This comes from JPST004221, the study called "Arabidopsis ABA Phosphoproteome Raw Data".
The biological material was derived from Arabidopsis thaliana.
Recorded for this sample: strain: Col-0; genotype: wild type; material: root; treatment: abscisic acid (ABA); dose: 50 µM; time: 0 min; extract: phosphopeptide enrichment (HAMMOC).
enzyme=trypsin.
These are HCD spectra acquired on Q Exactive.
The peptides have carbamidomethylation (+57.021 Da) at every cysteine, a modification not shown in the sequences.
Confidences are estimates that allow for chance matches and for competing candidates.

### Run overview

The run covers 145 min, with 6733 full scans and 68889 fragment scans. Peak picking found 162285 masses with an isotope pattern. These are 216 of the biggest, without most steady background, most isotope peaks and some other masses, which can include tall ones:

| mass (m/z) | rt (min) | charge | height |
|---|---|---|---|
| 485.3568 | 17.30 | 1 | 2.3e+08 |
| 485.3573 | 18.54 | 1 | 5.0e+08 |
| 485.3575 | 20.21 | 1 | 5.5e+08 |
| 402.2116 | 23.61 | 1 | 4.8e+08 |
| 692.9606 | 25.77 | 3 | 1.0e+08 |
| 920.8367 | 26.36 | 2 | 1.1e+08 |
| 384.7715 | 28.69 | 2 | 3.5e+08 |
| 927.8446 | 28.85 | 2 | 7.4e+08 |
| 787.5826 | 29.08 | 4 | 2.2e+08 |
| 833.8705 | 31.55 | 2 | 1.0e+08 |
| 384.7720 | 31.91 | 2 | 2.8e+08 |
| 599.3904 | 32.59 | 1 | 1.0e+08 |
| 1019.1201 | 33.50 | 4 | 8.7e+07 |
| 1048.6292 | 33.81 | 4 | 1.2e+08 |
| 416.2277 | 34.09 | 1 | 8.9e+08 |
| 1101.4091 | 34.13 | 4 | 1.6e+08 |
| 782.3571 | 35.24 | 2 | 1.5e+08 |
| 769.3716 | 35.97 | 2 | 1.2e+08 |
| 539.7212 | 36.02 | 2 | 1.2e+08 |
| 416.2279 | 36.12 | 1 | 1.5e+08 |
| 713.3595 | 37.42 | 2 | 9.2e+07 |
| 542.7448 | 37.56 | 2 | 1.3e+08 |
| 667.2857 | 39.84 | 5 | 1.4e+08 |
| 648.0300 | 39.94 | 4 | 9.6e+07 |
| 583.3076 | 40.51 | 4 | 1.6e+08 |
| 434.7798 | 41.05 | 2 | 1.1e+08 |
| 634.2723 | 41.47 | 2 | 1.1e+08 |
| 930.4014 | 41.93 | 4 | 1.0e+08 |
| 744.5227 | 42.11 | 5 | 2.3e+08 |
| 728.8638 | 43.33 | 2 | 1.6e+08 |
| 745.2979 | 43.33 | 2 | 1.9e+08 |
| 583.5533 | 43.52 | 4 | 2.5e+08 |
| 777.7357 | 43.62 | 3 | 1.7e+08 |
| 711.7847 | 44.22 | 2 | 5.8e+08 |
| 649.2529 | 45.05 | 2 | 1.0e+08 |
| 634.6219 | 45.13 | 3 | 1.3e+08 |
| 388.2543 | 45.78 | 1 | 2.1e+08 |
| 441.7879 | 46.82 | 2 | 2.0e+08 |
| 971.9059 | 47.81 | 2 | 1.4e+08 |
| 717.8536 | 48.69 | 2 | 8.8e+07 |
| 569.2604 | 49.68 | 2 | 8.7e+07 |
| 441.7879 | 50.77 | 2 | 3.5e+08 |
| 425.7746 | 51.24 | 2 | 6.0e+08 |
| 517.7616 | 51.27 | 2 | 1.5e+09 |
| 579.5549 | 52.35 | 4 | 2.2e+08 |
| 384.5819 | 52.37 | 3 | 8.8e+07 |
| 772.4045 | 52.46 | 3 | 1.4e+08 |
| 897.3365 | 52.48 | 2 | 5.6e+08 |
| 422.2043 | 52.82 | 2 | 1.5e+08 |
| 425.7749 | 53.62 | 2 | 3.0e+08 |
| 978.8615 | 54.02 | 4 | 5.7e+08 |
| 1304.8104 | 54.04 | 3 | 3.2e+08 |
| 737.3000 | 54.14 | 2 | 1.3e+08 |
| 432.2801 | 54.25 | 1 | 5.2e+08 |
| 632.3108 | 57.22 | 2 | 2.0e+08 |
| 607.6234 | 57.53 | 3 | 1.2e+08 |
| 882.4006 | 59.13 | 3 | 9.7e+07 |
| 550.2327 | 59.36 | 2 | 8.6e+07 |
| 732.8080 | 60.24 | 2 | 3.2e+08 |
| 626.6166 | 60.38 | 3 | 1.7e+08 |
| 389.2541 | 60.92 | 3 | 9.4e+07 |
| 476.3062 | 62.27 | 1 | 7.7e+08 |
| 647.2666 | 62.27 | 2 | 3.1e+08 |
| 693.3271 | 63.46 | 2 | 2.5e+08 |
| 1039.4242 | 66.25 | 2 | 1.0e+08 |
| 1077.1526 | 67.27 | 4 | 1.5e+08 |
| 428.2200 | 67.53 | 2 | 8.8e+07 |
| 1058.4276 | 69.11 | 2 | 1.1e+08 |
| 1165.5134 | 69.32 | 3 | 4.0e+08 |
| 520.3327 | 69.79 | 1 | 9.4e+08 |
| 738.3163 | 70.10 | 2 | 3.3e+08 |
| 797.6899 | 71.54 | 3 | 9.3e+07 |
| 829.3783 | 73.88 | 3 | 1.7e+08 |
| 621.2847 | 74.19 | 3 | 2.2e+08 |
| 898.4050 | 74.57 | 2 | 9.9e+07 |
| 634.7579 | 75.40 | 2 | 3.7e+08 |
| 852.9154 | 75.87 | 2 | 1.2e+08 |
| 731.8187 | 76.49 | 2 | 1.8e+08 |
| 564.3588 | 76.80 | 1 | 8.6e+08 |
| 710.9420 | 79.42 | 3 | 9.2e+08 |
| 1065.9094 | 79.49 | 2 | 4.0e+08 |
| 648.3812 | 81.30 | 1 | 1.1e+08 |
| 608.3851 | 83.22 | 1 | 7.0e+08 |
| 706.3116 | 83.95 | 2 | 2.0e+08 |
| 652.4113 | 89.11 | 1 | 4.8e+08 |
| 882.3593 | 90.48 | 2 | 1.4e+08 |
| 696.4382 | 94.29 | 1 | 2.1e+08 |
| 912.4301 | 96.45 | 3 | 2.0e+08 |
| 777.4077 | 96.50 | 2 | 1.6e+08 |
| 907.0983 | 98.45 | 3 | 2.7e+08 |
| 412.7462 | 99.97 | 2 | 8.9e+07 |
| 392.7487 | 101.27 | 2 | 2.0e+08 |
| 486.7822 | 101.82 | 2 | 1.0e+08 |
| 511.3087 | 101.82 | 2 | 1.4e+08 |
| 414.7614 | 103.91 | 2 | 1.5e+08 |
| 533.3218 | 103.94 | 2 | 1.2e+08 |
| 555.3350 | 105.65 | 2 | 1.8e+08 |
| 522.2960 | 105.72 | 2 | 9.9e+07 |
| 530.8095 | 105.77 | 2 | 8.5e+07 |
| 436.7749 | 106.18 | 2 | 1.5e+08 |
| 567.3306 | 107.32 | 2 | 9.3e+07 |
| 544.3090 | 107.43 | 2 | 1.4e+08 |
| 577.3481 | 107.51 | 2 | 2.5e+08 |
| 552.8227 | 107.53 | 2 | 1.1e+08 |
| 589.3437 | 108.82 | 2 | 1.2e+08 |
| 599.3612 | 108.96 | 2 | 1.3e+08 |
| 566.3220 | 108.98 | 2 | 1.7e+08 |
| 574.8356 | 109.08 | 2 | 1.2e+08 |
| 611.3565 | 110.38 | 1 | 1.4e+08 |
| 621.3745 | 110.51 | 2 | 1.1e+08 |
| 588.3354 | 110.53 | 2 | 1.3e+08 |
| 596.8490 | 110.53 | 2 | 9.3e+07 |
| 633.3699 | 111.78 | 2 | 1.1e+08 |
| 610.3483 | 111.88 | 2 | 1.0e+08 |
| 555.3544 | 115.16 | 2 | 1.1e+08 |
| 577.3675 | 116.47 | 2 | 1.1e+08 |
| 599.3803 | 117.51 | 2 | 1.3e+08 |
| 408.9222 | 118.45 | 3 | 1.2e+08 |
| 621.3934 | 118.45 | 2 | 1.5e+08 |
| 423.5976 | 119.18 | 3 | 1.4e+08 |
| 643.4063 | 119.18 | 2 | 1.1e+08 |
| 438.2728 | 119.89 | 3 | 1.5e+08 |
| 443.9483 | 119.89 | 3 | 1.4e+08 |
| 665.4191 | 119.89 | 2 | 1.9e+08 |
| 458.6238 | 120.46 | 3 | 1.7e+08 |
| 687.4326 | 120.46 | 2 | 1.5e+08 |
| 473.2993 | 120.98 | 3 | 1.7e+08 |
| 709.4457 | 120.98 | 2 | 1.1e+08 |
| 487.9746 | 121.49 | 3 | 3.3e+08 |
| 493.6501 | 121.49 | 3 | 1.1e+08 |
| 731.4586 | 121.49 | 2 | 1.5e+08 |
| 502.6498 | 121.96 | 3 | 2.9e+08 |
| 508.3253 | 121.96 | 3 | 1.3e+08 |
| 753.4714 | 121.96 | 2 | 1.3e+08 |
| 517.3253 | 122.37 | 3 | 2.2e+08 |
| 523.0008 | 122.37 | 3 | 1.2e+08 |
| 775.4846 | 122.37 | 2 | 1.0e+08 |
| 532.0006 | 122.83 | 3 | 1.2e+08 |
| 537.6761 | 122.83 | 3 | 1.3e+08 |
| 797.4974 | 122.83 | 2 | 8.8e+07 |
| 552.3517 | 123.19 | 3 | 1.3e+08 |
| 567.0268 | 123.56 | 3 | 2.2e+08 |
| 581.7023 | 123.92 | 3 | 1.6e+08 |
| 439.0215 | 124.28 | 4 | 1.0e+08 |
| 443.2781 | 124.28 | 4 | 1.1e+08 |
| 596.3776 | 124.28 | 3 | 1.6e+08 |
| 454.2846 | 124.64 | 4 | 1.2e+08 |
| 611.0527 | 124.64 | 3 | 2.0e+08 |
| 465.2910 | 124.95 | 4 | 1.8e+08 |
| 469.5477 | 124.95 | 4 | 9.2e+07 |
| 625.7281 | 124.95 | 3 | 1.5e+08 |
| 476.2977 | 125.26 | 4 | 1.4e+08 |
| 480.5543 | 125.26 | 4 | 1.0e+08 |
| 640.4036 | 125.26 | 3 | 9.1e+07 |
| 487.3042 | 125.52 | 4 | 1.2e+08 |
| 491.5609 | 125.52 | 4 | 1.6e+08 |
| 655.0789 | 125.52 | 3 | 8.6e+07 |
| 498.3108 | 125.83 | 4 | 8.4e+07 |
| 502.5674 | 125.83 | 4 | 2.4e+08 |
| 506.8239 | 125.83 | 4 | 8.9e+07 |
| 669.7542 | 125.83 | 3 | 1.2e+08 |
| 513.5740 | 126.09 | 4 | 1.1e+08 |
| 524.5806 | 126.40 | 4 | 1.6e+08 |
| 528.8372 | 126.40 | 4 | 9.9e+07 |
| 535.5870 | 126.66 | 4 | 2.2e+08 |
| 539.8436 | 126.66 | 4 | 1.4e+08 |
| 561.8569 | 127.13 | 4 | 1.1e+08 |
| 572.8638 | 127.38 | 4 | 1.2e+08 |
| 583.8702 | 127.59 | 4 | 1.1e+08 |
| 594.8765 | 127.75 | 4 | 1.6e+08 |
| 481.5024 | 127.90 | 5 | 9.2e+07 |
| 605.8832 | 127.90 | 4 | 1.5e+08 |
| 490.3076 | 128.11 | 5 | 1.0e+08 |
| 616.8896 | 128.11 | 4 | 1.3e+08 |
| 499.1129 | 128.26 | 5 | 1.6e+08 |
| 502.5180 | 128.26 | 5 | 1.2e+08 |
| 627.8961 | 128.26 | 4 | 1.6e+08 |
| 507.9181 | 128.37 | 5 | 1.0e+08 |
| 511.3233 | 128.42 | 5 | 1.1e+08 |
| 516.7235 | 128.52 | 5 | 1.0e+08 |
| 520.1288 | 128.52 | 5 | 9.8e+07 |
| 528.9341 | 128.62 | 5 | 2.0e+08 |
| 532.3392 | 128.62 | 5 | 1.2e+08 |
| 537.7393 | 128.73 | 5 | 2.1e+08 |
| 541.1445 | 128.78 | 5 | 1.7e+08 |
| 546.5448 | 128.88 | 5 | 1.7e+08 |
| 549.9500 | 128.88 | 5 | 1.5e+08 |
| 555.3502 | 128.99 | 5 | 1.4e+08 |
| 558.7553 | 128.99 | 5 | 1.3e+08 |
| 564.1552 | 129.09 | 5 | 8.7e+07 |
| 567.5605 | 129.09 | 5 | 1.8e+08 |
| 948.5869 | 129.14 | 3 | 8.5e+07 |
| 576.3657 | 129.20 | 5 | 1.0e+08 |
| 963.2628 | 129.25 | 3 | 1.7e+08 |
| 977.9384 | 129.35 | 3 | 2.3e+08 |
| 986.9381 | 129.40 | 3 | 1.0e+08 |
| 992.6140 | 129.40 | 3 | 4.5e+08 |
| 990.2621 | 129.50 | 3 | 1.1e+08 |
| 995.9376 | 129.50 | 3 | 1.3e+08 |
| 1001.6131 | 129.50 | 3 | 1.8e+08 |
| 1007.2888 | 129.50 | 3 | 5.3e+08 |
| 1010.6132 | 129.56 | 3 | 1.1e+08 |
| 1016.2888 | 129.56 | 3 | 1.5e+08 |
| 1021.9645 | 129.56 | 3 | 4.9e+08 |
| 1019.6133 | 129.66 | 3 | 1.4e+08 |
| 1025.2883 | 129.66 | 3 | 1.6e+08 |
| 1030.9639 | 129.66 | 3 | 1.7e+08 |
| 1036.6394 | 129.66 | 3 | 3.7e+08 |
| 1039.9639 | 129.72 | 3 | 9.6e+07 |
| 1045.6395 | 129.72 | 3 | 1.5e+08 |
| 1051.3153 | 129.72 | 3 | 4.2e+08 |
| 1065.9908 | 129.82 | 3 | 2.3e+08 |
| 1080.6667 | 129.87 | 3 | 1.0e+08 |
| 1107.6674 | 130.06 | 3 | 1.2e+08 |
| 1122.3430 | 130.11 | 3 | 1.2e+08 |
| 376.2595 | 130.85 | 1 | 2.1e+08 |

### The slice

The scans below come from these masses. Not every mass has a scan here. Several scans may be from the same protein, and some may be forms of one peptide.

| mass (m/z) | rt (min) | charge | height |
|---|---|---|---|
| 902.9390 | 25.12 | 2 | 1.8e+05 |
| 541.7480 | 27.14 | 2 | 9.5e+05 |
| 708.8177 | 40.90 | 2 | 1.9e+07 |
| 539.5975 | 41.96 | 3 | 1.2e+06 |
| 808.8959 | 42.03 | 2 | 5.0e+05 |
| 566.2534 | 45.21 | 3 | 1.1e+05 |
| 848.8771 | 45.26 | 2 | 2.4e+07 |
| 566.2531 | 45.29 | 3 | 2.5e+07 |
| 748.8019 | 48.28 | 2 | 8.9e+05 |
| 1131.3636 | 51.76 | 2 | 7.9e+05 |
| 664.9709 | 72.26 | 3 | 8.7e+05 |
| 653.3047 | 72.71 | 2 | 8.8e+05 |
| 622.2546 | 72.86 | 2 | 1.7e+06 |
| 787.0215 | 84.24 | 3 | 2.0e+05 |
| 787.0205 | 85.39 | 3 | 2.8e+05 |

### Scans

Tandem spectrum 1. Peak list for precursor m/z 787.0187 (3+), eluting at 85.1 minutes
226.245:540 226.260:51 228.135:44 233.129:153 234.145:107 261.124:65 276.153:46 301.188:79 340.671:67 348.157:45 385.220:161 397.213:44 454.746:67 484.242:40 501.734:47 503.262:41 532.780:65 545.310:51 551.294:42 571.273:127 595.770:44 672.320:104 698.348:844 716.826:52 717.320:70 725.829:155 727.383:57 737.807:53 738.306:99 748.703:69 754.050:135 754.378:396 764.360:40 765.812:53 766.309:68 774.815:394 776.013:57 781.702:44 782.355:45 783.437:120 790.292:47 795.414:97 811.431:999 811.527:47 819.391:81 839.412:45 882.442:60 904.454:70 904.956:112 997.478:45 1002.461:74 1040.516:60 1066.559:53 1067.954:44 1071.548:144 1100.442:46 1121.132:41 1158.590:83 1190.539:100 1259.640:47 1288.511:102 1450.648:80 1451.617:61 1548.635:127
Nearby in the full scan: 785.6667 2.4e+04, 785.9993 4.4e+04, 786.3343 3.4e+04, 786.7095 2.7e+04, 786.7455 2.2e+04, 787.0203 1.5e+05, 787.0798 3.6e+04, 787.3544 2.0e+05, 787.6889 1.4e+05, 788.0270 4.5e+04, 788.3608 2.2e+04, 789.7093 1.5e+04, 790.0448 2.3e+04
Possible identities: {"RLDPSEIPYSTNS[Phospho]FTSSYSK": "98%"}
From: hypothetical protein (At3g05050, A0A654F4A3)
Fragment assignments: 233.129 = b4-NH3++, 234.145 = y2, 261.124 = PY internal, 276.153 = b5-H2O++, 340.671 = b6-H2O++, 348.157 = PYS internal, 385.220 = b3, 397.213 = y3, 454.746 = b8++, 484.242 = y4, 501.734 = y9-H3PO4++, 551.294 = b5-H2O, 571.273 = y5, 595.770 = y11-H3PO4++, 672.320 = y6, 698.348 = b6, 725.829 = y13-H3PO4++, 765.812 = y13-H2O++, 766.309 = y13-NH3++, 774.815 = y13++, 783.437 = a7, 811.431 = b7, 819.391 = y7, 1002.461 = y9-H3PO4, 1071.548 = b9, 1100.442 = y9, 1158.590 = b10, 1190.539 = y11-H3PO4, 1259.640 = b11, 1288.511 = y11, 1450.648 = y13-H3PO4, 1548.635 = y13

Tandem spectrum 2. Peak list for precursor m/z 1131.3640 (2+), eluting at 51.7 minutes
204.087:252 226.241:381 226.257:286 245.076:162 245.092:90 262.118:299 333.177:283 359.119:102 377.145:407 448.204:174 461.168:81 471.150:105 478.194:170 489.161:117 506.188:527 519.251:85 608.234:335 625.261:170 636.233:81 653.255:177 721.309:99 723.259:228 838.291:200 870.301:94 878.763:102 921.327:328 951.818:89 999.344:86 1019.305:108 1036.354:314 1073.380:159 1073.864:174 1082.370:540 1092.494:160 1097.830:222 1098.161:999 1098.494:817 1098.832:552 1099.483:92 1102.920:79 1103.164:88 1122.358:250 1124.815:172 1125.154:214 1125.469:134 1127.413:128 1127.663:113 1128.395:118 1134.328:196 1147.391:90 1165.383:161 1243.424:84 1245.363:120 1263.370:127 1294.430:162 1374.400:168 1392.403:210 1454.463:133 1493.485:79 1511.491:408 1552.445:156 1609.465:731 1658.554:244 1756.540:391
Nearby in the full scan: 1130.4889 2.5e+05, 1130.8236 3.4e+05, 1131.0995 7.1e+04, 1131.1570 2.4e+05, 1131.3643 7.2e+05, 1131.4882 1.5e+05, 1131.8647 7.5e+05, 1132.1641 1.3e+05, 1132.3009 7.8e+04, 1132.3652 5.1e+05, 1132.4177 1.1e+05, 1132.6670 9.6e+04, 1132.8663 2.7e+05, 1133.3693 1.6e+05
Possible identities: {"FNDEFGCEEDT[Phospho]DDCDGEK": "99%"}
From: Protein NUCLEOLAR FACTOR 1 (NOF1, Q8H1E7)
Fragment assignments: 245.076 = DE internal, 245.092 = b2-NH3, 262.118 = b2, 333.177 = y3, 359.119 = NDE internal, 377.145 = b3, 448.204 = y4, 478.194 = a4, 489.161 = b4-NH3, 506.188 = b4, 608.234 = y5, 625.261 = a5, 636.233 = b5-NH3, 653.255 = b5, 723.259 = y6, 838.291 = y7, 870.301 = b7, 878.763 = y14++, 921.327 = y8-H3PO4, 951.818 = y16-H3PO4++, 999.344 = b8, 1019.305 = y8, 1036.354 = y9-H3PO4, 1082.370 = precursor-H3PO4++, 1122.358 = precursor-H2O++, 1128.395 = b9, 1134.328 = y9, 1165.383 = y10-H3PO4, 1243.424 = b10, 1245.363 = y10-H2O, 1263.370 = y10, 1294.430 = y11-H3PO4, 1374.400 = y11-H2O, 1392.403 = y11, 1454.463 = y12-H3PO4, 1511.491 = y13-H3PO4, 1552.445 = y12, 1609.465 = y13, 1658.554 = y14-H3PO4, 1756.540 = y14

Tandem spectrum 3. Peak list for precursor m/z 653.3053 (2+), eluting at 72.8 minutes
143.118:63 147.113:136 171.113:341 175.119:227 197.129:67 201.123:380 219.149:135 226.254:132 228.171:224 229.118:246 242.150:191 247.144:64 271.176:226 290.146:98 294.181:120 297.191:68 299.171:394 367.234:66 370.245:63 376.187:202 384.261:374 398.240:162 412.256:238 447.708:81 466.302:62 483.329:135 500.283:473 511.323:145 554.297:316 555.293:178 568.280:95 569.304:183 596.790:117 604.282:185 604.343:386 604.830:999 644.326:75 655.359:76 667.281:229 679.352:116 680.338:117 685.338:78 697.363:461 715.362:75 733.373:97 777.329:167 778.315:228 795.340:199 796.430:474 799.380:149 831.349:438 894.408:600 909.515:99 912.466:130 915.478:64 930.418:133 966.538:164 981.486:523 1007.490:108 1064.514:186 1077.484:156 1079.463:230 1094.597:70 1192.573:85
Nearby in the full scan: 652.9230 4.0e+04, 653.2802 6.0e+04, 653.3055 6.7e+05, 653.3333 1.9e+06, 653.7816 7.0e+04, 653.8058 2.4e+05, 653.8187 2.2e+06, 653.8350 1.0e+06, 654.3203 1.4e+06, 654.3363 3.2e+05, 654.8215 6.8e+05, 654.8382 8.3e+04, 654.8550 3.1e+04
Possible identities: {"DIFVSVTTS[Phospho]EK": "30%", "DIFVS[Phospho]VTTSEK": "25%", "DIFVSVT[Phospho]TSEK": "15%", "DIFVSVTT[Phospho]SEK": "15%"}
The fragments leave the site open.
From: Patellin-2 (PATL2, Q56ZI2)
Fragment assignments (first sequence): 147.113 = y1, 201.123 = a2, 229.118 = b2, 376.187 = b3, 733.373 = y7-H3PO4, 831.349 = y7, 930.418 = y8, 1077.484 = y9

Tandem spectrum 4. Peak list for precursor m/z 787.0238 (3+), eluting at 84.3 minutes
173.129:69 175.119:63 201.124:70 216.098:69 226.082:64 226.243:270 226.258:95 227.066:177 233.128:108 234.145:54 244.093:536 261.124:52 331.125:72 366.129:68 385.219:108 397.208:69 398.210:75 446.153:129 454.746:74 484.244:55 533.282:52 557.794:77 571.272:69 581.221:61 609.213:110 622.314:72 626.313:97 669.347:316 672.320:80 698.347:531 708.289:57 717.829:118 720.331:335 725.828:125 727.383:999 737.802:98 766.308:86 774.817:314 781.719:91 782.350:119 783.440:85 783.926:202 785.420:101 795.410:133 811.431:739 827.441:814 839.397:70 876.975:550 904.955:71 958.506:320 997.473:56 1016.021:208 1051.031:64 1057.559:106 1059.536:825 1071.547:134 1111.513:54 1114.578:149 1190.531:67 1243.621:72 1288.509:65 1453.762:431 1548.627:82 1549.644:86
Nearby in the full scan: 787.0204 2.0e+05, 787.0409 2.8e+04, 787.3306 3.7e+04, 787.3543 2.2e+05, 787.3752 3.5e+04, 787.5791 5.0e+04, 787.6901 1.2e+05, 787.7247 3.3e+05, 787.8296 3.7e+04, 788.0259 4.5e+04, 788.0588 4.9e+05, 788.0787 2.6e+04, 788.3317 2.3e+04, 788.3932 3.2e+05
Same precursor as scan 1. The peaks in common include scan 1's y2, y3, y4, y5, y6, y11, y13 and y13++.
Possible identities: {"RLDPSEIPYSTNS[Phospho]FTSSYSK": "70%", "RLDPSEIPYST[Phospho]NSFTSSYSK": "15%", "RLDPSEIPYS[Phospho]TNSFTSSYSK": "15%"}
The fragments leave the site open.
From: hypothetical protein (At3g05050, A0A654F4A3)
Fragment assignments (first sequence): 233.128 = b4-NH3++, 234.145 = y2, 385.219 = b3, 397.208 = y3, 454.746 = b8++, 484.244 = y4, 571.272 = y5, 672.320 = y6, 698.347 = b6, 725.828 = y13-H3PO4++, 766.308 = y13-NH3++, 774.817 = y13++, 783.440 = a7, 811.431 = b7, 1071.547 = b9, 1190.531 = y11-H3PO4, 1288.509 = y11, 1548.627 = y13
Probably mixed in: DQSDYVSIPIEGPYKPPHYR (3+, m/z 787.72): 175.119 = y1, 244.093 = b2, 331.125 = b3, 446.153 = b4, 609.213 = b5, 669.347 = y5, 1057.559 = y8, 1114.578 = y9, 1243.621 = y10, 1453.762 = y12

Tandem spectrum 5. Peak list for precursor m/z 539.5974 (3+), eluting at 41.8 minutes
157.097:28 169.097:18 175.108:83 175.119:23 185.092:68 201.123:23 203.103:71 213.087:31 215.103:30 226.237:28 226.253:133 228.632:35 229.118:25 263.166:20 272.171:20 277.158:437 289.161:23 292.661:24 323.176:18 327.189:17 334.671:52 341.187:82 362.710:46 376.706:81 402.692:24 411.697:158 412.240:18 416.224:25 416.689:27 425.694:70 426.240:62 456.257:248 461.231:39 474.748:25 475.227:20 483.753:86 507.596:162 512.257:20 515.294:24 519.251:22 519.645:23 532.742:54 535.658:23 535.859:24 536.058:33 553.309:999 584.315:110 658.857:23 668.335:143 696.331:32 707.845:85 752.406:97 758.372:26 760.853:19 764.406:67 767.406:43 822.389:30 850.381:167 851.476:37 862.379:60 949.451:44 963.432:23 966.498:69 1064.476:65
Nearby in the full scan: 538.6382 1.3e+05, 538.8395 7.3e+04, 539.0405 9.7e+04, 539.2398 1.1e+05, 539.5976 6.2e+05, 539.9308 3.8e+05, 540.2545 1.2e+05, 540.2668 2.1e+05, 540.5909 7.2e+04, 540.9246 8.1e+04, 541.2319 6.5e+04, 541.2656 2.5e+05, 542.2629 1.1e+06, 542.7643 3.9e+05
Possible identities: {"TTGRVS[Phospho]PAVDPPSPR": "99%"}
From: Uncharacterized protein At1g15400 (At1g15400, Q9XI29)
Fragment assignments: 169.097 = PA internal, 175.108 = a2, 175.119 = y1, 185.092 = b2-H2O, 203.103 = b2, 213.087 = DP internal, 215.103 = VD internal, 228.632 = y4++, 272.171 = y2, 277.158 = y5++, 292.661 = b6-H3PO4++, 334.671 = y6++, 376.706 = b8-H3PO4++, 416.224 = b4, 416.689 = b8-H2O++, 425.694 = b8++, 426.240 = b9-H3PO4++, 456.257 = y4, 475.227 = b9++, 483.753 = b10-H3PO4++, 515.294 = b5, 532.742 = b10++, 553.309 = y5, 584.315 = b6-H3PO4, 658.857 = y13-H3PO4++, 668.335 = y6, 707.845 = y13++, 752.406 = b8-H3PO4, 758.372 = y14++, 767.406 = y7, 822.389 = a8, 850.381 = b8, 851.476 = b9-H3PO4, 949.451 = b9, 966.498 = b10-H3PO4, 1064.476 = b10

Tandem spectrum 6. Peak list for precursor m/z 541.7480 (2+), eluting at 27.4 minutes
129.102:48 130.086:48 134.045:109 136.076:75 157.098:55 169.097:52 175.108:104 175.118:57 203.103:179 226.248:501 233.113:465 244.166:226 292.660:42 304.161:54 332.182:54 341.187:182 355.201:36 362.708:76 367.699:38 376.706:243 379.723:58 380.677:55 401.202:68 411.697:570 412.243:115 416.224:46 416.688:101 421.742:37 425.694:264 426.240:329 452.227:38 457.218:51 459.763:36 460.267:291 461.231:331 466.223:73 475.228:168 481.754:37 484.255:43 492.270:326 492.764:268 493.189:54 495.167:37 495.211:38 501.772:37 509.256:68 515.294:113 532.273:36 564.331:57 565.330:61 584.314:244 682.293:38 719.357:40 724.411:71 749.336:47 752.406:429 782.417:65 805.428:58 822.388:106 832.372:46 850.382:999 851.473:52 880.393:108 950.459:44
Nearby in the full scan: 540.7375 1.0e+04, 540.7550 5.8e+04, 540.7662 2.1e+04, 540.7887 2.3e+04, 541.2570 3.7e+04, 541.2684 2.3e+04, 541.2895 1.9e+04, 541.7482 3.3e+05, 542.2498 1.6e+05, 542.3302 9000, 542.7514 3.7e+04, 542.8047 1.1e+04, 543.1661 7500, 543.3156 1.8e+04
Compared with scan 5, this peptide measures about 534.29 Da lighter. The peaks in common include scan 5's b2, b4, b5, b8, b8++ and b9++. Moved by the same mass: that scan's y6 to 134.045 (y1 here), y7 to 233.113 (y2 here).
Possible identities: {"TTGRVS[Phospho]PAVD": "99%"}
From: Uncharacterized protein At1g15400 (At1g15400, Q9XI29)
Fragment assignments: 134.045 = y1, 169.097 = PA internal, 175.108 = a2, 203.103 = b2, 233.113 = y2, 292.660 = b6-H3PO4++, 341.187 = b7-H3PO4++, 376.706 = b8-H3PO4++, 401.202 = y4, 416.224 = b4, 416.688 = b8-H2O++, 425.694 = b8++, 426.240 = b9-H3PO4++, 466.223 = b9-H2O++, 475.228 = b9++, 492.764 = precursor-H3PO4++, 515.294 = b5, 584.314 = b6-H3PO4, 682.293 = b6, 752.406 = b8-H3PO4, 782.417 = y8-H3PO4, 822.388 = a8, 832.372 = b8-H2O, 850.382 = b8, 851.473 = b9-H3PO4, 880.393 = y8

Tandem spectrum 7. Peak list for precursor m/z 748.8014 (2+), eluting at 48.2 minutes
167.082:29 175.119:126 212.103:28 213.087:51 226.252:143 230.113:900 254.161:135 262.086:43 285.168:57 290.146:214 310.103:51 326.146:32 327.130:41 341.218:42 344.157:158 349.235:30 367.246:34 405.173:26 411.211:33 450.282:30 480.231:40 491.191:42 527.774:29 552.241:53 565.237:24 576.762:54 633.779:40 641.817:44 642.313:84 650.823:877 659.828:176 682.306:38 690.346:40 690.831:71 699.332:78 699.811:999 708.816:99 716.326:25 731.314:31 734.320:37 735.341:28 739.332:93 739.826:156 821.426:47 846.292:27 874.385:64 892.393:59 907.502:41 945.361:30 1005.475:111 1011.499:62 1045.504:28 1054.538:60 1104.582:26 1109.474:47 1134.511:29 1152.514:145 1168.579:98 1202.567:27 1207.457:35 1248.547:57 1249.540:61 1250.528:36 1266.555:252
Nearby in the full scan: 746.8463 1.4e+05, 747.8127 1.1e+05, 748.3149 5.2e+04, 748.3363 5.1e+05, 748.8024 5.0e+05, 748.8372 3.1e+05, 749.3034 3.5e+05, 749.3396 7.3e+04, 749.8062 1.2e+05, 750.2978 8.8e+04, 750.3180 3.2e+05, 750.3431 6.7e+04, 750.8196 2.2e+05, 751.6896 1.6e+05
Possible identities: {"RQGS[Phospho]S[Phospho]GIVFDDR": "99%"}
From: Uncharacterized protein At1g15400 (At1g15400, Q9XI29)
Fragment assignments: 175.119 = y1, 285.168 = b2, 290.146 = y2, 405.173 = y3, 411.211 = y7++, 552.241 = y4, 699.811 = precursor-H3PO4++, 846.292 = b7, 945.361 = b8, 1109.474 = b10-H3PO4, 1207.457 = b10

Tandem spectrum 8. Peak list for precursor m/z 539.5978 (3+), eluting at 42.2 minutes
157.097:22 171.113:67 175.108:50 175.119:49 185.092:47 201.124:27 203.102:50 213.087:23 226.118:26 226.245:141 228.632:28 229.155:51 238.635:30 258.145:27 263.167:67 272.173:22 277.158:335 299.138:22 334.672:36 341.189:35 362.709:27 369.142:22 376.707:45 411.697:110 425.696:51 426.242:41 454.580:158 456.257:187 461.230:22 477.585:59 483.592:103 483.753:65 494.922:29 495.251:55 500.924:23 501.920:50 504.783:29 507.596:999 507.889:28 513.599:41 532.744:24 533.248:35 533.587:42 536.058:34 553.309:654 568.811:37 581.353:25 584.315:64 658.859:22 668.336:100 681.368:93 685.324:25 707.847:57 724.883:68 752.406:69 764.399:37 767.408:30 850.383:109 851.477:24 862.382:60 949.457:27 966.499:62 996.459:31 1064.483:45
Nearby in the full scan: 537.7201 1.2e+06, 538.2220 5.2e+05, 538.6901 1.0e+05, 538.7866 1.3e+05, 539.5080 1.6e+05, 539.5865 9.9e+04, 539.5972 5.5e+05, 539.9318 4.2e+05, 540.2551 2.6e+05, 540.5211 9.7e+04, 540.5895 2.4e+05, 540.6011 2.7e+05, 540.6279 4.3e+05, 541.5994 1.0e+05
Same precursor as scan 5 and at about the same time. Shared peaks include that scan's y4, y4++, y5, y5++, y6, y6++, y7 and y13++.
Possible identities: {"TTGRVS[Phospho]PAVDPPSPR": "99%"}
From: Uncharacterized protein At1g15400 (At1g15400, Q9XI29)
Fragment assignments: 171.113 = AV internal, 175.108 = a2, 175.119 = y1, 185.092 = b2-H2O, 203.102 = b2, 213.087 = DP internal, 228.632 = y4++, 272.173 = y2, 277.158 = y5++, 334.672 = y6++, 376.707 = b8-H3PO4++, 425.696 = b8++, 426.242 = b9-H3PO4++, 456.257 = y4, 483.753 = b10-H3PO4++, 532.744 = b10++, 553.309 = y5, 584.315 = b6-H3PO4, 658.859 = y13-H3PO4++, 668.336 = y6, 681.368 = b7-H3PO4, 707.847 = y13++, 752.406 = b8-H3PO4, 767.408 = y7, 850.383 = b8, 851.477 = b9-H3PO4, 949.457 = b9, 966.499 = b10-H3PO4, 1064.483 = b10

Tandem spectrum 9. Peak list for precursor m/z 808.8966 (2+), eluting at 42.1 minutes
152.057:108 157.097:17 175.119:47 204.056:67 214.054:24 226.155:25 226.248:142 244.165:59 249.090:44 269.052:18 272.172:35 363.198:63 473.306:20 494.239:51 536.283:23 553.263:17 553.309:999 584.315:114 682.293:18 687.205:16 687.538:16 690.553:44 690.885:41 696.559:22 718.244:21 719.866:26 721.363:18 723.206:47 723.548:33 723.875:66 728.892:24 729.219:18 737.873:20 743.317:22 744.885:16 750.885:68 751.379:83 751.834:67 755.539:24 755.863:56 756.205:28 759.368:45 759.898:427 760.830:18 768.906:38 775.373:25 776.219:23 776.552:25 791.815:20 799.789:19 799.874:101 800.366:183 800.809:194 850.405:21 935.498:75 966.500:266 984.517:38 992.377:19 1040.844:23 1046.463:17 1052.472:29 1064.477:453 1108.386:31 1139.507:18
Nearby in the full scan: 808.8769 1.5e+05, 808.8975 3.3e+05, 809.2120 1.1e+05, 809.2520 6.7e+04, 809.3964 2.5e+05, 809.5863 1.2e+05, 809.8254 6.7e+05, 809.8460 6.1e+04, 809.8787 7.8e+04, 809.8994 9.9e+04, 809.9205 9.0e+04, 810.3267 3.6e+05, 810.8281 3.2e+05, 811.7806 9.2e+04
The same neutral mass as scan 8, at another charge and at about the same time. Shared peaks include scan 8's b10, y1, y2 and y5.
Possible identities: {"TTGRVS[Phospho]PAVDPPSPR": "75%", "T[Phospho]TGRVSPAVDPPSPR": "10%"}
The fragments leave the site open.
From: Uncharacterized protein At1g15400 (At1g15400, Q9XI29)
Fragment assignments (first sequence): 175.119 = y1, 272.172 = y2, 536.283 = y5-NH3, 553.309 = y5, 584.315 = b6-H3PO4, 682.293 = b6, 935.498 = y9, 966.500 = b10-H3PO4, 1046.463 = b10-H2O, 1064.477 = b10

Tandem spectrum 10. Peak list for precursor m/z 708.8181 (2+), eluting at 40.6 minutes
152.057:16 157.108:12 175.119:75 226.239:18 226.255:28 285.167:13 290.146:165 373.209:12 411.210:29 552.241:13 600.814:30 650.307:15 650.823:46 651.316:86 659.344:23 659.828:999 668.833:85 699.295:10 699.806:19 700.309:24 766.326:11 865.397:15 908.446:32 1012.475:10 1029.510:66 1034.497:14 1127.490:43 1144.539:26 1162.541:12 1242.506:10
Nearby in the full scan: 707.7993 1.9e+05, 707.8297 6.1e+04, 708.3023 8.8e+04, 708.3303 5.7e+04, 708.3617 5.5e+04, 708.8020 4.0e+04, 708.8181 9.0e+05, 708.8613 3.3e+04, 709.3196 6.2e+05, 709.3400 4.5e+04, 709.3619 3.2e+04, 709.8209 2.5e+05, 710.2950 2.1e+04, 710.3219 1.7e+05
Against scan 7, the neutral mass is about 79.97 Da lighter. Shared peaks include that scan's b2, y1, y2, y4 and y7++. Shifted by that mass: that scan's b7 to 766.326, b8 to 865.397, b10 to 1127.490.
Possible identities: {"RQGS[Phospho]SGIVFDDR": "95%", "RQGSS[Phospho]GIVFDDR": "5%"}
The fragments leave the site open.
From: Uncharacterized protein At1g15400 (At1g15400, Q9XI29)
Fragment assignments (first sequence): 157.108 = y1-H2O, 175.119 = y1, 285.167 = b2, 290.146 = y2, 411.210 = y7++, 552.241 = y4, 651.316 = y5, 659.828 = precursor-H3PO4++, 699.806 = precursor-H2O++, 700.309 = precursor-NH3++, 766.326 = b7, 865.397 = b8, 908.446 = y8, 1029.510 = b10-H3PO4, 1034.497 = y10-H3PO4, 1127.490 = b10, 1144.539 = b11-H3PO4, 1162.541 = y11-H3PO4, 1242.506 = b11

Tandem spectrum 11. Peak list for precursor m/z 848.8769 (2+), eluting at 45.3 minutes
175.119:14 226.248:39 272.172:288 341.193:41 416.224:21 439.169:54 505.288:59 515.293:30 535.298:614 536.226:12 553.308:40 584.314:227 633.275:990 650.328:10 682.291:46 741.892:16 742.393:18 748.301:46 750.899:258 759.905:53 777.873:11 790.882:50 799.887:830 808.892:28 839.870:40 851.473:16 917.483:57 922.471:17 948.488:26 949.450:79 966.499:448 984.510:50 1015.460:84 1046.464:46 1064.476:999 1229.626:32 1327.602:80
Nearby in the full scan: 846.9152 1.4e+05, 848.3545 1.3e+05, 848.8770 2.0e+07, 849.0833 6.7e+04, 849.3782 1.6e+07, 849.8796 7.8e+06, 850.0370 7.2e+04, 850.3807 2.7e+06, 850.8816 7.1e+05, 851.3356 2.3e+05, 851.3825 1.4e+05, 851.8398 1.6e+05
Relative to scan 8, this peptide measures about 79.97 Da heavier. Recurring here: that scan's b9, b10, y1 and y2. Moved by the same mass: scan 8's y4 to 536.226, y5 to 633.275, y6 to 748.301.
Possible identities: {"TTGRVS[Phospho]PAVDPPS[Phospho]PR": "99%"}
From: Uncharacterized protein At1g15400 (At1g15400, Q9XI29)
Fragment assignments: 175.119 = y1, 272.172 = y2, 341.193 = y3-H3PO4, 416.224 = b4, 439.169 = y3, 515.293 = b5, 535.298 = y5-H3PO4, 536.226 = y4, 584.314 = b6-H3PO4, 633.275 = y5, 650.328 = y6-H3PO4, 682.291 = b6, 748.301 = y6, 799.887 = precursor-H3PO4++, 839.870 = precursor-H2O++, 851.473 = b9-H3PO4, 917.483 = y9-H3PO4, 949.450 = b9, 966.499 = b10-H3PO4, 1015.460 = y9, 1046.464 = b10-H2O, 1064.476 = b10, 1327.602 = b13-H3PO4

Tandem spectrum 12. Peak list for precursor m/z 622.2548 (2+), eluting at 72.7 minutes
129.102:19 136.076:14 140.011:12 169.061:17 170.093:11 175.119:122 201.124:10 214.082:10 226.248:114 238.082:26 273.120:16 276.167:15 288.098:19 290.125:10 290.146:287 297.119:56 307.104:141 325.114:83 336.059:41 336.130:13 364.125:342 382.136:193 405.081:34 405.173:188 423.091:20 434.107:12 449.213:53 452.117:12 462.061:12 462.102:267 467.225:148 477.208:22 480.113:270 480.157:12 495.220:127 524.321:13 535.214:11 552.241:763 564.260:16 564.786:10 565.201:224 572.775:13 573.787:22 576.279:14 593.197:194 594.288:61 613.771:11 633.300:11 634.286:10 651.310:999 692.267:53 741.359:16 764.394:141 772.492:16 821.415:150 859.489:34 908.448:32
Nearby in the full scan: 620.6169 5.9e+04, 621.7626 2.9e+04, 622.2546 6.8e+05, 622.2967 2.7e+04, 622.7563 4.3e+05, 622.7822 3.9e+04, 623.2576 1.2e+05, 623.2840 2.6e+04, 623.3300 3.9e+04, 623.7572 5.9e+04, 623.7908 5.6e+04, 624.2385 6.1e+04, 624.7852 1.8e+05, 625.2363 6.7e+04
Relative to scan 10, the neutral mass is about 173.13 Da lighter. The peaks in common include that scan's y1, y2, y4, y5 and y8. Shifted by that mass: scan 10's b7 to 593.197 (b6 here), b8 to 692.267 (b7 here).
Possible identities: {"[Gln->pyro-Glu]-QGS[Phospho]SGIVFDDR": "99%"}
From: Uncharacterized protein At1g15400 (At1g15400, Q9XI29)
Fragment assignments: 169.061 = b2, 175.119 = y1, 238.082 = b3-H3PO4, 273.120 = y2-NH3, 290.146 = y2, 325.114 = b4-H3PO4, 336.059 = b3, 382.136 = b5-H3PO4, 405.081 = b4-H2O, 405.173 = y3, 423.091 = b4, 452.117 = a5, 462.102 = b5-H2O, 480.113 = b5, 495.220 = b6-H3PO4, 535.214 = y4-NH3, 552.241 = y4, 565.201 = a6, 593.197 = b6, 594.288 = b7-H3PO4, 633.300 = y5-H2O, 634.286 = y5-NH3, 651.310 = y5, 692.267 = b7, 741.359 = b8-H3PO4, 764.394 = y6, 821.415 = y7, 908.448 = y8

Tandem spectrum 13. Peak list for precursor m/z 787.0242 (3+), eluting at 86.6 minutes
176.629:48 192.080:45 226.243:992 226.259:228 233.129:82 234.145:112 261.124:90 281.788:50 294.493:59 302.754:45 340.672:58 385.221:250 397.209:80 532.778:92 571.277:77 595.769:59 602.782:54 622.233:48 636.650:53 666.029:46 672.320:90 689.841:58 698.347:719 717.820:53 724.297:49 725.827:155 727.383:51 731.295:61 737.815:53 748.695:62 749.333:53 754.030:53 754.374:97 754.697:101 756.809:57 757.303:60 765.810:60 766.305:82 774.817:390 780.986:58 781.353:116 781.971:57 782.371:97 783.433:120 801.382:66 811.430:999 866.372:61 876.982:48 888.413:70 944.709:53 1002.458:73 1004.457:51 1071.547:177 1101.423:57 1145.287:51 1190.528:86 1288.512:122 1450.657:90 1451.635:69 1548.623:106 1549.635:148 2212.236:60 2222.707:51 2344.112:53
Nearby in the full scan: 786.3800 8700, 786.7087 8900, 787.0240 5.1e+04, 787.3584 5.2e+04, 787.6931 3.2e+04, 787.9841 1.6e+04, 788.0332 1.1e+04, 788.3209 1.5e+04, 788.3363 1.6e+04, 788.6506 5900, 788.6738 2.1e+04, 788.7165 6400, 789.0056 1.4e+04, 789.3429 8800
The same precursor as scan 1. Recurring here: that scan's b9, y2, y3, y5, y6, y11, y13 and y13++.
Possible identities: {"RLDPSEIPYSTNS[Phospho]FTSSYSK": "85%", "RLDPSEIPYSTNSFT[Phospho]SSYSK": "5%"}
The fragments leave the site open.
From: hypothetical protein (At3g05050, A0A654F4A3)
Fragment assignments (first sequence): 233.129 = b4-NH3++, 234.145 = y2, 261.124 = PY internal, 340.672 = b6-H2O++, 385.221 = b3, 397.209 = y3, 571.277 = y5, 595.769 = y11-H3PO4++, 672.320 = y6, 698.347 = b6, 725.827 = y13-H3PO4++, 765.810 = y13-H2O++, 766.305 = y13-NH3++, 774.817 = y13++, 781.353 = precursor-NH3+++, 782.371 = y14-H3PO4++, 783.433 = a7, 801.382 = y7-H2O, 811.430 = b7, 888.413 = y8-H3PO4, 1002.458 = y9-H3PO4, 1071.547 = b9, 1190.528 = y11-H3PO4, 1288.512 = y11, 1450.657 = y13-H3PO4, 1548.623 = y13, 1549.635 = y13 isotope

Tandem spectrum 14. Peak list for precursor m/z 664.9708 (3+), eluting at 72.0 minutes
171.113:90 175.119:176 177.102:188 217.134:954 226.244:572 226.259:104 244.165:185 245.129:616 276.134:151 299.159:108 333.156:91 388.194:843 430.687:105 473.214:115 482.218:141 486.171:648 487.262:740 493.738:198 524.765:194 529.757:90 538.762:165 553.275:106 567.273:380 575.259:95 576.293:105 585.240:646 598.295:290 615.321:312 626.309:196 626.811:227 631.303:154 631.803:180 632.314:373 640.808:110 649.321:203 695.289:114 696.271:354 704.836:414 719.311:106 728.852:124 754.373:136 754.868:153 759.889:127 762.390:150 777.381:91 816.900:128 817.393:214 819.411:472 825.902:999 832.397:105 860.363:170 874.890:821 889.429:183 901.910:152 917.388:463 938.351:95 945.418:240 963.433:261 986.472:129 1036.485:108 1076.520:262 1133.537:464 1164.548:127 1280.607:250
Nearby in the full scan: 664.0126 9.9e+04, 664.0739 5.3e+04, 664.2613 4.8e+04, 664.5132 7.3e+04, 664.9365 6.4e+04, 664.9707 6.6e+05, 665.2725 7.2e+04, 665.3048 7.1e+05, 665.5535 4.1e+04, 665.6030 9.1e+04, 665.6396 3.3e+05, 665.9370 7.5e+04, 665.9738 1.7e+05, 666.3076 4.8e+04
Possible identities: {"FPPPHQDGSLGFQVGSS[Phospho]R": "70%", "FPPPHQDGSLGFQVGS[Phospho]SR": "30%"}
The fragments leave the site open.
From: hypothetical protein (At3g05050, A0A654F4A3)
Fragment assignments (first sequence): 171.113 = LG internal, 175.119 = y1, 217.134 = a2, 245.129 = b2, 276.134 = FQ internal, 333.156 = GFQ internal, 388.194 = y4-H3PO4, 430.687 = y7++, 473.214 = b9-H2O++, 482.218 = b9++, 486.171 = y4, 487.262 = y5-H3PO4, 529.757 = b10-H2O++, 538.762 = b10++, 567.273 = b11++, 575.259 = PPHQD internal, 576.293 = b5, 585.240 = y5, 615.321 = y6-H3PO4, 631.803 = b12-H2O++, 632.314 = precursor-H3PO4+++, 640.808 = b12++, 695.289 = y6-H2O, 696.271 = y6-NH3, 704.836 = b13++, 728.852 = y14-H3PO4++, 754.373 = b14++, 754.868 = b14++ isotope, 762.390 = y7-H3PO4, 777.381 = y15-H3PO4++, 817.393 = b16-H2O++, 819.411 = y8-H3PO4, 825.902 = y16-H3PO4++, 860.363 = y7, 874.890 = y16++, 917.388 = y8, 945.418 = b9-H2O, 963.433 = b9, 1076.520 = b10, 1133.537 = b11, 1280.607 = b12

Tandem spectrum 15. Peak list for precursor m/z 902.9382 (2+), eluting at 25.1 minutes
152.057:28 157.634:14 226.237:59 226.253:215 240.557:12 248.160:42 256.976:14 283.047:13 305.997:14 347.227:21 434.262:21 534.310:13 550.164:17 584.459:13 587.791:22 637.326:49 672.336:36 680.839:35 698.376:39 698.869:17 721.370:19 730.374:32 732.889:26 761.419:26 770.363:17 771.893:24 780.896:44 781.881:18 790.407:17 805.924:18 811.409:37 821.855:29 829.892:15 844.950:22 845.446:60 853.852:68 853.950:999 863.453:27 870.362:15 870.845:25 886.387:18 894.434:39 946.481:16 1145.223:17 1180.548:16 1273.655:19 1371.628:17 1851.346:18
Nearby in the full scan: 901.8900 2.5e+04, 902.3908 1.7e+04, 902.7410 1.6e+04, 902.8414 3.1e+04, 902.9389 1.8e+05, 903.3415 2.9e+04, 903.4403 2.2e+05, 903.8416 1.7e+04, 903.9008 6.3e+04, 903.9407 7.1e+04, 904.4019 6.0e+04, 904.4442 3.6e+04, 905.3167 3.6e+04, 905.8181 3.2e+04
Possible identities: {"IES[Phospho]NRHQVNNVSVTK": "99%"}
From: hypothetical protein (At3g05050, A0A654F4A3)
Fragment assignments: 248.160 = y2, 347.227 = y3, 434.262 = y4, 587.791 = b10-H3PO4++, 637.326 = b11-H3PO4++, 680.839 = b12-H3PO4++, 698.376 = y12++, 730.374 = b13-H3PO4++, 732.889 = y13-H3PO4++, 761.419 = y7, 770.363 = b13-H2O++, 780.896 = b14-H3PO4++, 781.881 = y13++, 829.892 = b14++, 853.950 = precursor-H3PO4++, 894.434 = precursor-NH3++, 946.481 = b8-H3PO4, 1273.655 = b11-H3PO4, 1371.628 = b11

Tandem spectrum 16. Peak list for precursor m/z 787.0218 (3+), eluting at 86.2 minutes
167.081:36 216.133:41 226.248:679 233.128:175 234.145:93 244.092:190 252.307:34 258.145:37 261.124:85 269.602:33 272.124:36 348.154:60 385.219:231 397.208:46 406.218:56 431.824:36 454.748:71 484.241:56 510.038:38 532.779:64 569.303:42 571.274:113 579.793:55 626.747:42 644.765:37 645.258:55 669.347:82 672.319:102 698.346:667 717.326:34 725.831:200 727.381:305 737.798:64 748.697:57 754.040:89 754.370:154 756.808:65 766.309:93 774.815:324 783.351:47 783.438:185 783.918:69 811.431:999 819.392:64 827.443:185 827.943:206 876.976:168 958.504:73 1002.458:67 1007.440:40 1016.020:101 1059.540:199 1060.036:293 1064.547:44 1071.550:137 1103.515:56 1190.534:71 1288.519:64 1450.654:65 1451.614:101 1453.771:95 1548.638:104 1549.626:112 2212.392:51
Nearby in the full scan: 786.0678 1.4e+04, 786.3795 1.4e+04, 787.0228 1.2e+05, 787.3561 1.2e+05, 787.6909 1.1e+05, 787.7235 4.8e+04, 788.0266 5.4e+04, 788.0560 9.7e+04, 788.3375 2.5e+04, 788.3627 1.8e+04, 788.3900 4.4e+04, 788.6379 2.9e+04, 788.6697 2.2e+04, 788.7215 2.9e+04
Same precursor as scan 13 and at about the same time. The peaks in common include that scan's b9, y2, y3, y5, y6, y11, y13 and y13++.
Possible identities: {"RLDPSEIPYSTNS[Phospho]FTSSYSK": "90%", "RLDPSEIPYST[Phospho]NSFTSSYSK": "10%"}
The fragments leave the site open.
From: hypothetical protein (At3g05050, A0A654F4A3)
Fragment assignments (first sequence): 216.133 = y2-H2O, 233.128 = b4-NH3++, 234.145 = y2, 261.124 = PY internal, 348.154 = PYS internal, 385.219 = b3, 397.208 = y3, 406.218 = b7++, 454.748 = b8++, 484.241 = y4, 569.303 = b5, 571.274 = y5, 579.793 = b10++, 644.765 = y11++, 672.319 = y6, 698.346 = b6, 725.831 = y13-H3PO4++, 754.370 = precursor-H3PO4+++, 766.309 = y13-NH3++, 774.815 = y13++, 783.438 = a7, 811.431 = b7, 819.392 = y7, 1002.458 = y9-H3PO4, 1071.550 = b9, 1103.515 = y10-H3PO4, 1190.534 = y11-H3PO4, 1288.519 = y11, 1450.654 = y13-H3PO4, 1548.638 = y13

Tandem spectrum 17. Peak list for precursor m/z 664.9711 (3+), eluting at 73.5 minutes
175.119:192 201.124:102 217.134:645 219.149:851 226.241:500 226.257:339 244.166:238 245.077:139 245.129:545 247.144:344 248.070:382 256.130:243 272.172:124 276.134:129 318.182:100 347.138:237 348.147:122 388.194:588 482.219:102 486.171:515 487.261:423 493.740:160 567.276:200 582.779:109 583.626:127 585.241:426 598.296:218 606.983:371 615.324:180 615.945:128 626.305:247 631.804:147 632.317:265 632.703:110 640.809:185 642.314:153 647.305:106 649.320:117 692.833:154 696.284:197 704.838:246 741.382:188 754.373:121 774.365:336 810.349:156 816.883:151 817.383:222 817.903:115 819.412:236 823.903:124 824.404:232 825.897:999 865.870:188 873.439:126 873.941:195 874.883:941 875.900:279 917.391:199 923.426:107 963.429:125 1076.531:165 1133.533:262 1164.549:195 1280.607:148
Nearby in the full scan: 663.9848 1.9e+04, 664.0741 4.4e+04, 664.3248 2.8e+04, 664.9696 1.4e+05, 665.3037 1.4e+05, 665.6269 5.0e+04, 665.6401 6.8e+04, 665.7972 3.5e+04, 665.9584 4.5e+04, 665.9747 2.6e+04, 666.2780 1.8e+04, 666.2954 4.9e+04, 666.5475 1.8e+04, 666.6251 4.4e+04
Possible identities: {"FPPPHQDGSLGFQVGSS[Phospho]R": "70%", "FPPPHQDGSLGFQVGS[Phospho]SR": "25%"}
The fragments leave the site open.
From: hypothetical protein (At3g05050, A0A654F4A3)
Fragment assignments (first sequence): 175.119 = y1, 201.124 = SL internal, 217.134 = a2, 245.129 = b2, 276.134 = FQ internal, 318.182 = LGF internal, 348.147 = y6-H2O++, 388.194 = y4-H3PO4, 482.219 = b9++, 486.171 = y4, 487.261 = y5-H3PO4, 567.276 = b11++, 585.241 = y5, 615.324 = y6-H3PO4, 615.945 = y17+++, 631.804 = b12-H2O++, 632.317 = precursor-H3PO4+++, 640.809 = b12++, 704.838 = b13++, 754.373 = b14++, 774.365 = b15-NH3++, 819.412 = y8-H3PO4, 825.897 = y16-H3PO4++, 874.883 = y16++, 917.391 = y8, 923.426 = y17++, 963.429 = b9, 1133.533 = b11, 1280.607 = b12

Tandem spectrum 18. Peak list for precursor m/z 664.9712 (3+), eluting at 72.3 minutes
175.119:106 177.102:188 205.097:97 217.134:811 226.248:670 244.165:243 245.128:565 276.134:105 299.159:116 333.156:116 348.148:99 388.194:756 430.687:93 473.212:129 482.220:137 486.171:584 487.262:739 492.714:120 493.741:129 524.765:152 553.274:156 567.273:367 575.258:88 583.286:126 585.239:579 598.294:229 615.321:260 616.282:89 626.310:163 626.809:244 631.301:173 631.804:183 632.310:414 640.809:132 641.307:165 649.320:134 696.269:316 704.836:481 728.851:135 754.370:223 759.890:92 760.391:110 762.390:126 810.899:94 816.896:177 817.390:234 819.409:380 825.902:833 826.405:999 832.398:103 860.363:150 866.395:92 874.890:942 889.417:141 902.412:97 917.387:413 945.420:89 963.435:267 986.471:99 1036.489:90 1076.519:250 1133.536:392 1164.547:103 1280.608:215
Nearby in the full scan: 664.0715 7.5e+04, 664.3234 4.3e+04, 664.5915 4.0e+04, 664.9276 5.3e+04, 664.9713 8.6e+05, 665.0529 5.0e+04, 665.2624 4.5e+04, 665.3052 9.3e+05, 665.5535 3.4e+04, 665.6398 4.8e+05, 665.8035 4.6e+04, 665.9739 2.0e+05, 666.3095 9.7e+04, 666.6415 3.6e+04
Possible identities: {"FPPPHQDGSLGFQVGSS[Phospho]R": "70%", "FPPPHQDGSLGFQVGS[Phospho]SR": "25%"}
The fragments leave the site open.
From: hypothetical protein (At3g05050, A0A654F4A3)
Fragment assignments (first sequence): 175.119 = y1, 177.102 = GF-CO internal, 205.097 = GF internal, 217.134 = a2, 245.128 = b2, 276.134 = FQ internal, 333.156 = GFQ internal, 348.148 = y6-H2O++, 388.194 = y4-H3PO4, 430.687 = y7++, 473.212 = b9-H2O++, 482.220 = b9++, 486.171 = y4, 487.262 = y5-H3PO4, 567.273 = b11++, 575.258 = PPHQD internal, 585.239 = y5, 615.321 = y6-H3PO4, 631.804 = b12-H2O++, 632.310 = precursor-H3PO4+++, 640.809 = b12++, 641.307 = b12++ isotope, 696.269 = y6-NH3, 704.836 = b13++, 728.851 = y14-H3PO4++, 754.370 = b14++, 762.390 = y7-H3PO4, 817.390 = b16-H2O++, 819.409 = y8-H3PO4, 825.902 = y16-H3PO4++, 826.405 = b16++, 860.363 = y7, 874.890 = y16++, 917.387 = y8, 945.420 = b9-H2O, 963.435 = b9, 1076.519 = b10, 1133.536 = b11, 1280.608 = b12

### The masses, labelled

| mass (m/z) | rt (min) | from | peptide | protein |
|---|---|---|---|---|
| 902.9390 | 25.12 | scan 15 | IES[Phospho]NRHQVNNVSVTK | hypothetical protein (A0A654F4A3) |
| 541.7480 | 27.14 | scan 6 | TTGRVS[Phospho]PAVD | At1g15400 |
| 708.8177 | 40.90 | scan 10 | RQGS[Phospho]SGIVFDDR (site uncertain) | At1g15400 |
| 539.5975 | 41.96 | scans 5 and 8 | TTGRVS[Phospho]PAVDPPSPR | At1g15400 |
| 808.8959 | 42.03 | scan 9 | TTGRVS[Phospho]PAVDPPSPR (site uncertain) | At1g15400 |
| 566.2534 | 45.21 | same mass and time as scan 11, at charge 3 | TTGRVS[Phospho]PAVDPPS[Phospho]PR | At1g15400 |
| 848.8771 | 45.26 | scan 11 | TTGRVS[Phospho]PAVDPPS[Phospho]PR | At1g15400 |
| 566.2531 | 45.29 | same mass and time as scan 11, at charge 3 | TTGRVS[Phospho]PAVDPPS[Phospho]PR | At1g15400 |
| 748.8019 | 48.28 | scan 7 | RQGS[Phospho]S[Phospho]GIVFDDR | At1g15400 |
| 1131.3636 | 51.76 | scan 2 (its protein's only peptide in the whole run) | FNDEFGCEEDT[Phospho]DDCDGEK | NOF1 (rests on one peptide) |
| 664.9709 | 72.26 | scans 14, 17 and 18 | FPPPHQDGSLGFQVGSS[Phospho]R (site uncertain) | hypothetical protein (A0A654F4A3) |
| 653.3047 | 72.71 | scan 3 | DIFVSVTTS[Phospho]EK (site uncertain) | PATL2 |
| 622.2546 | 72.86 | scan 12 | [Gln->pyro-Glu]-QGS[Phospho]SGIVFDDR | At1g15400 |
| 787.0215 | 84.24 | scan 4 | RLDPSEIPYSTNS[Phospho]FTSSYSK (site uncertain) | hypothetical protein (A0A654F4A3) |
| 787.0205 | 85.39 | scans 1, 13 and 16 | RLDPSEIPYSTNS[Phospho]FTSSYSK | hypothetical protein (A0A654F4A3) |

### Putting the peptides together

- Scans 1, 4, 13, 14, 15, 16, 17 and 18: 3 peptides of hypothetical protein (At3g05050, A0A654F4A3). These scans cover residues 25-39 and 513-550 of its 593 residues.
- Scans 5, 6, 7, 8, 9, 10, 11 and 12: 4 peptides of Uncharacterized protein At1g15400 (At1g15400, Q9XI29). These scans cover residues 13-24 and 95-109 of its 148 residues.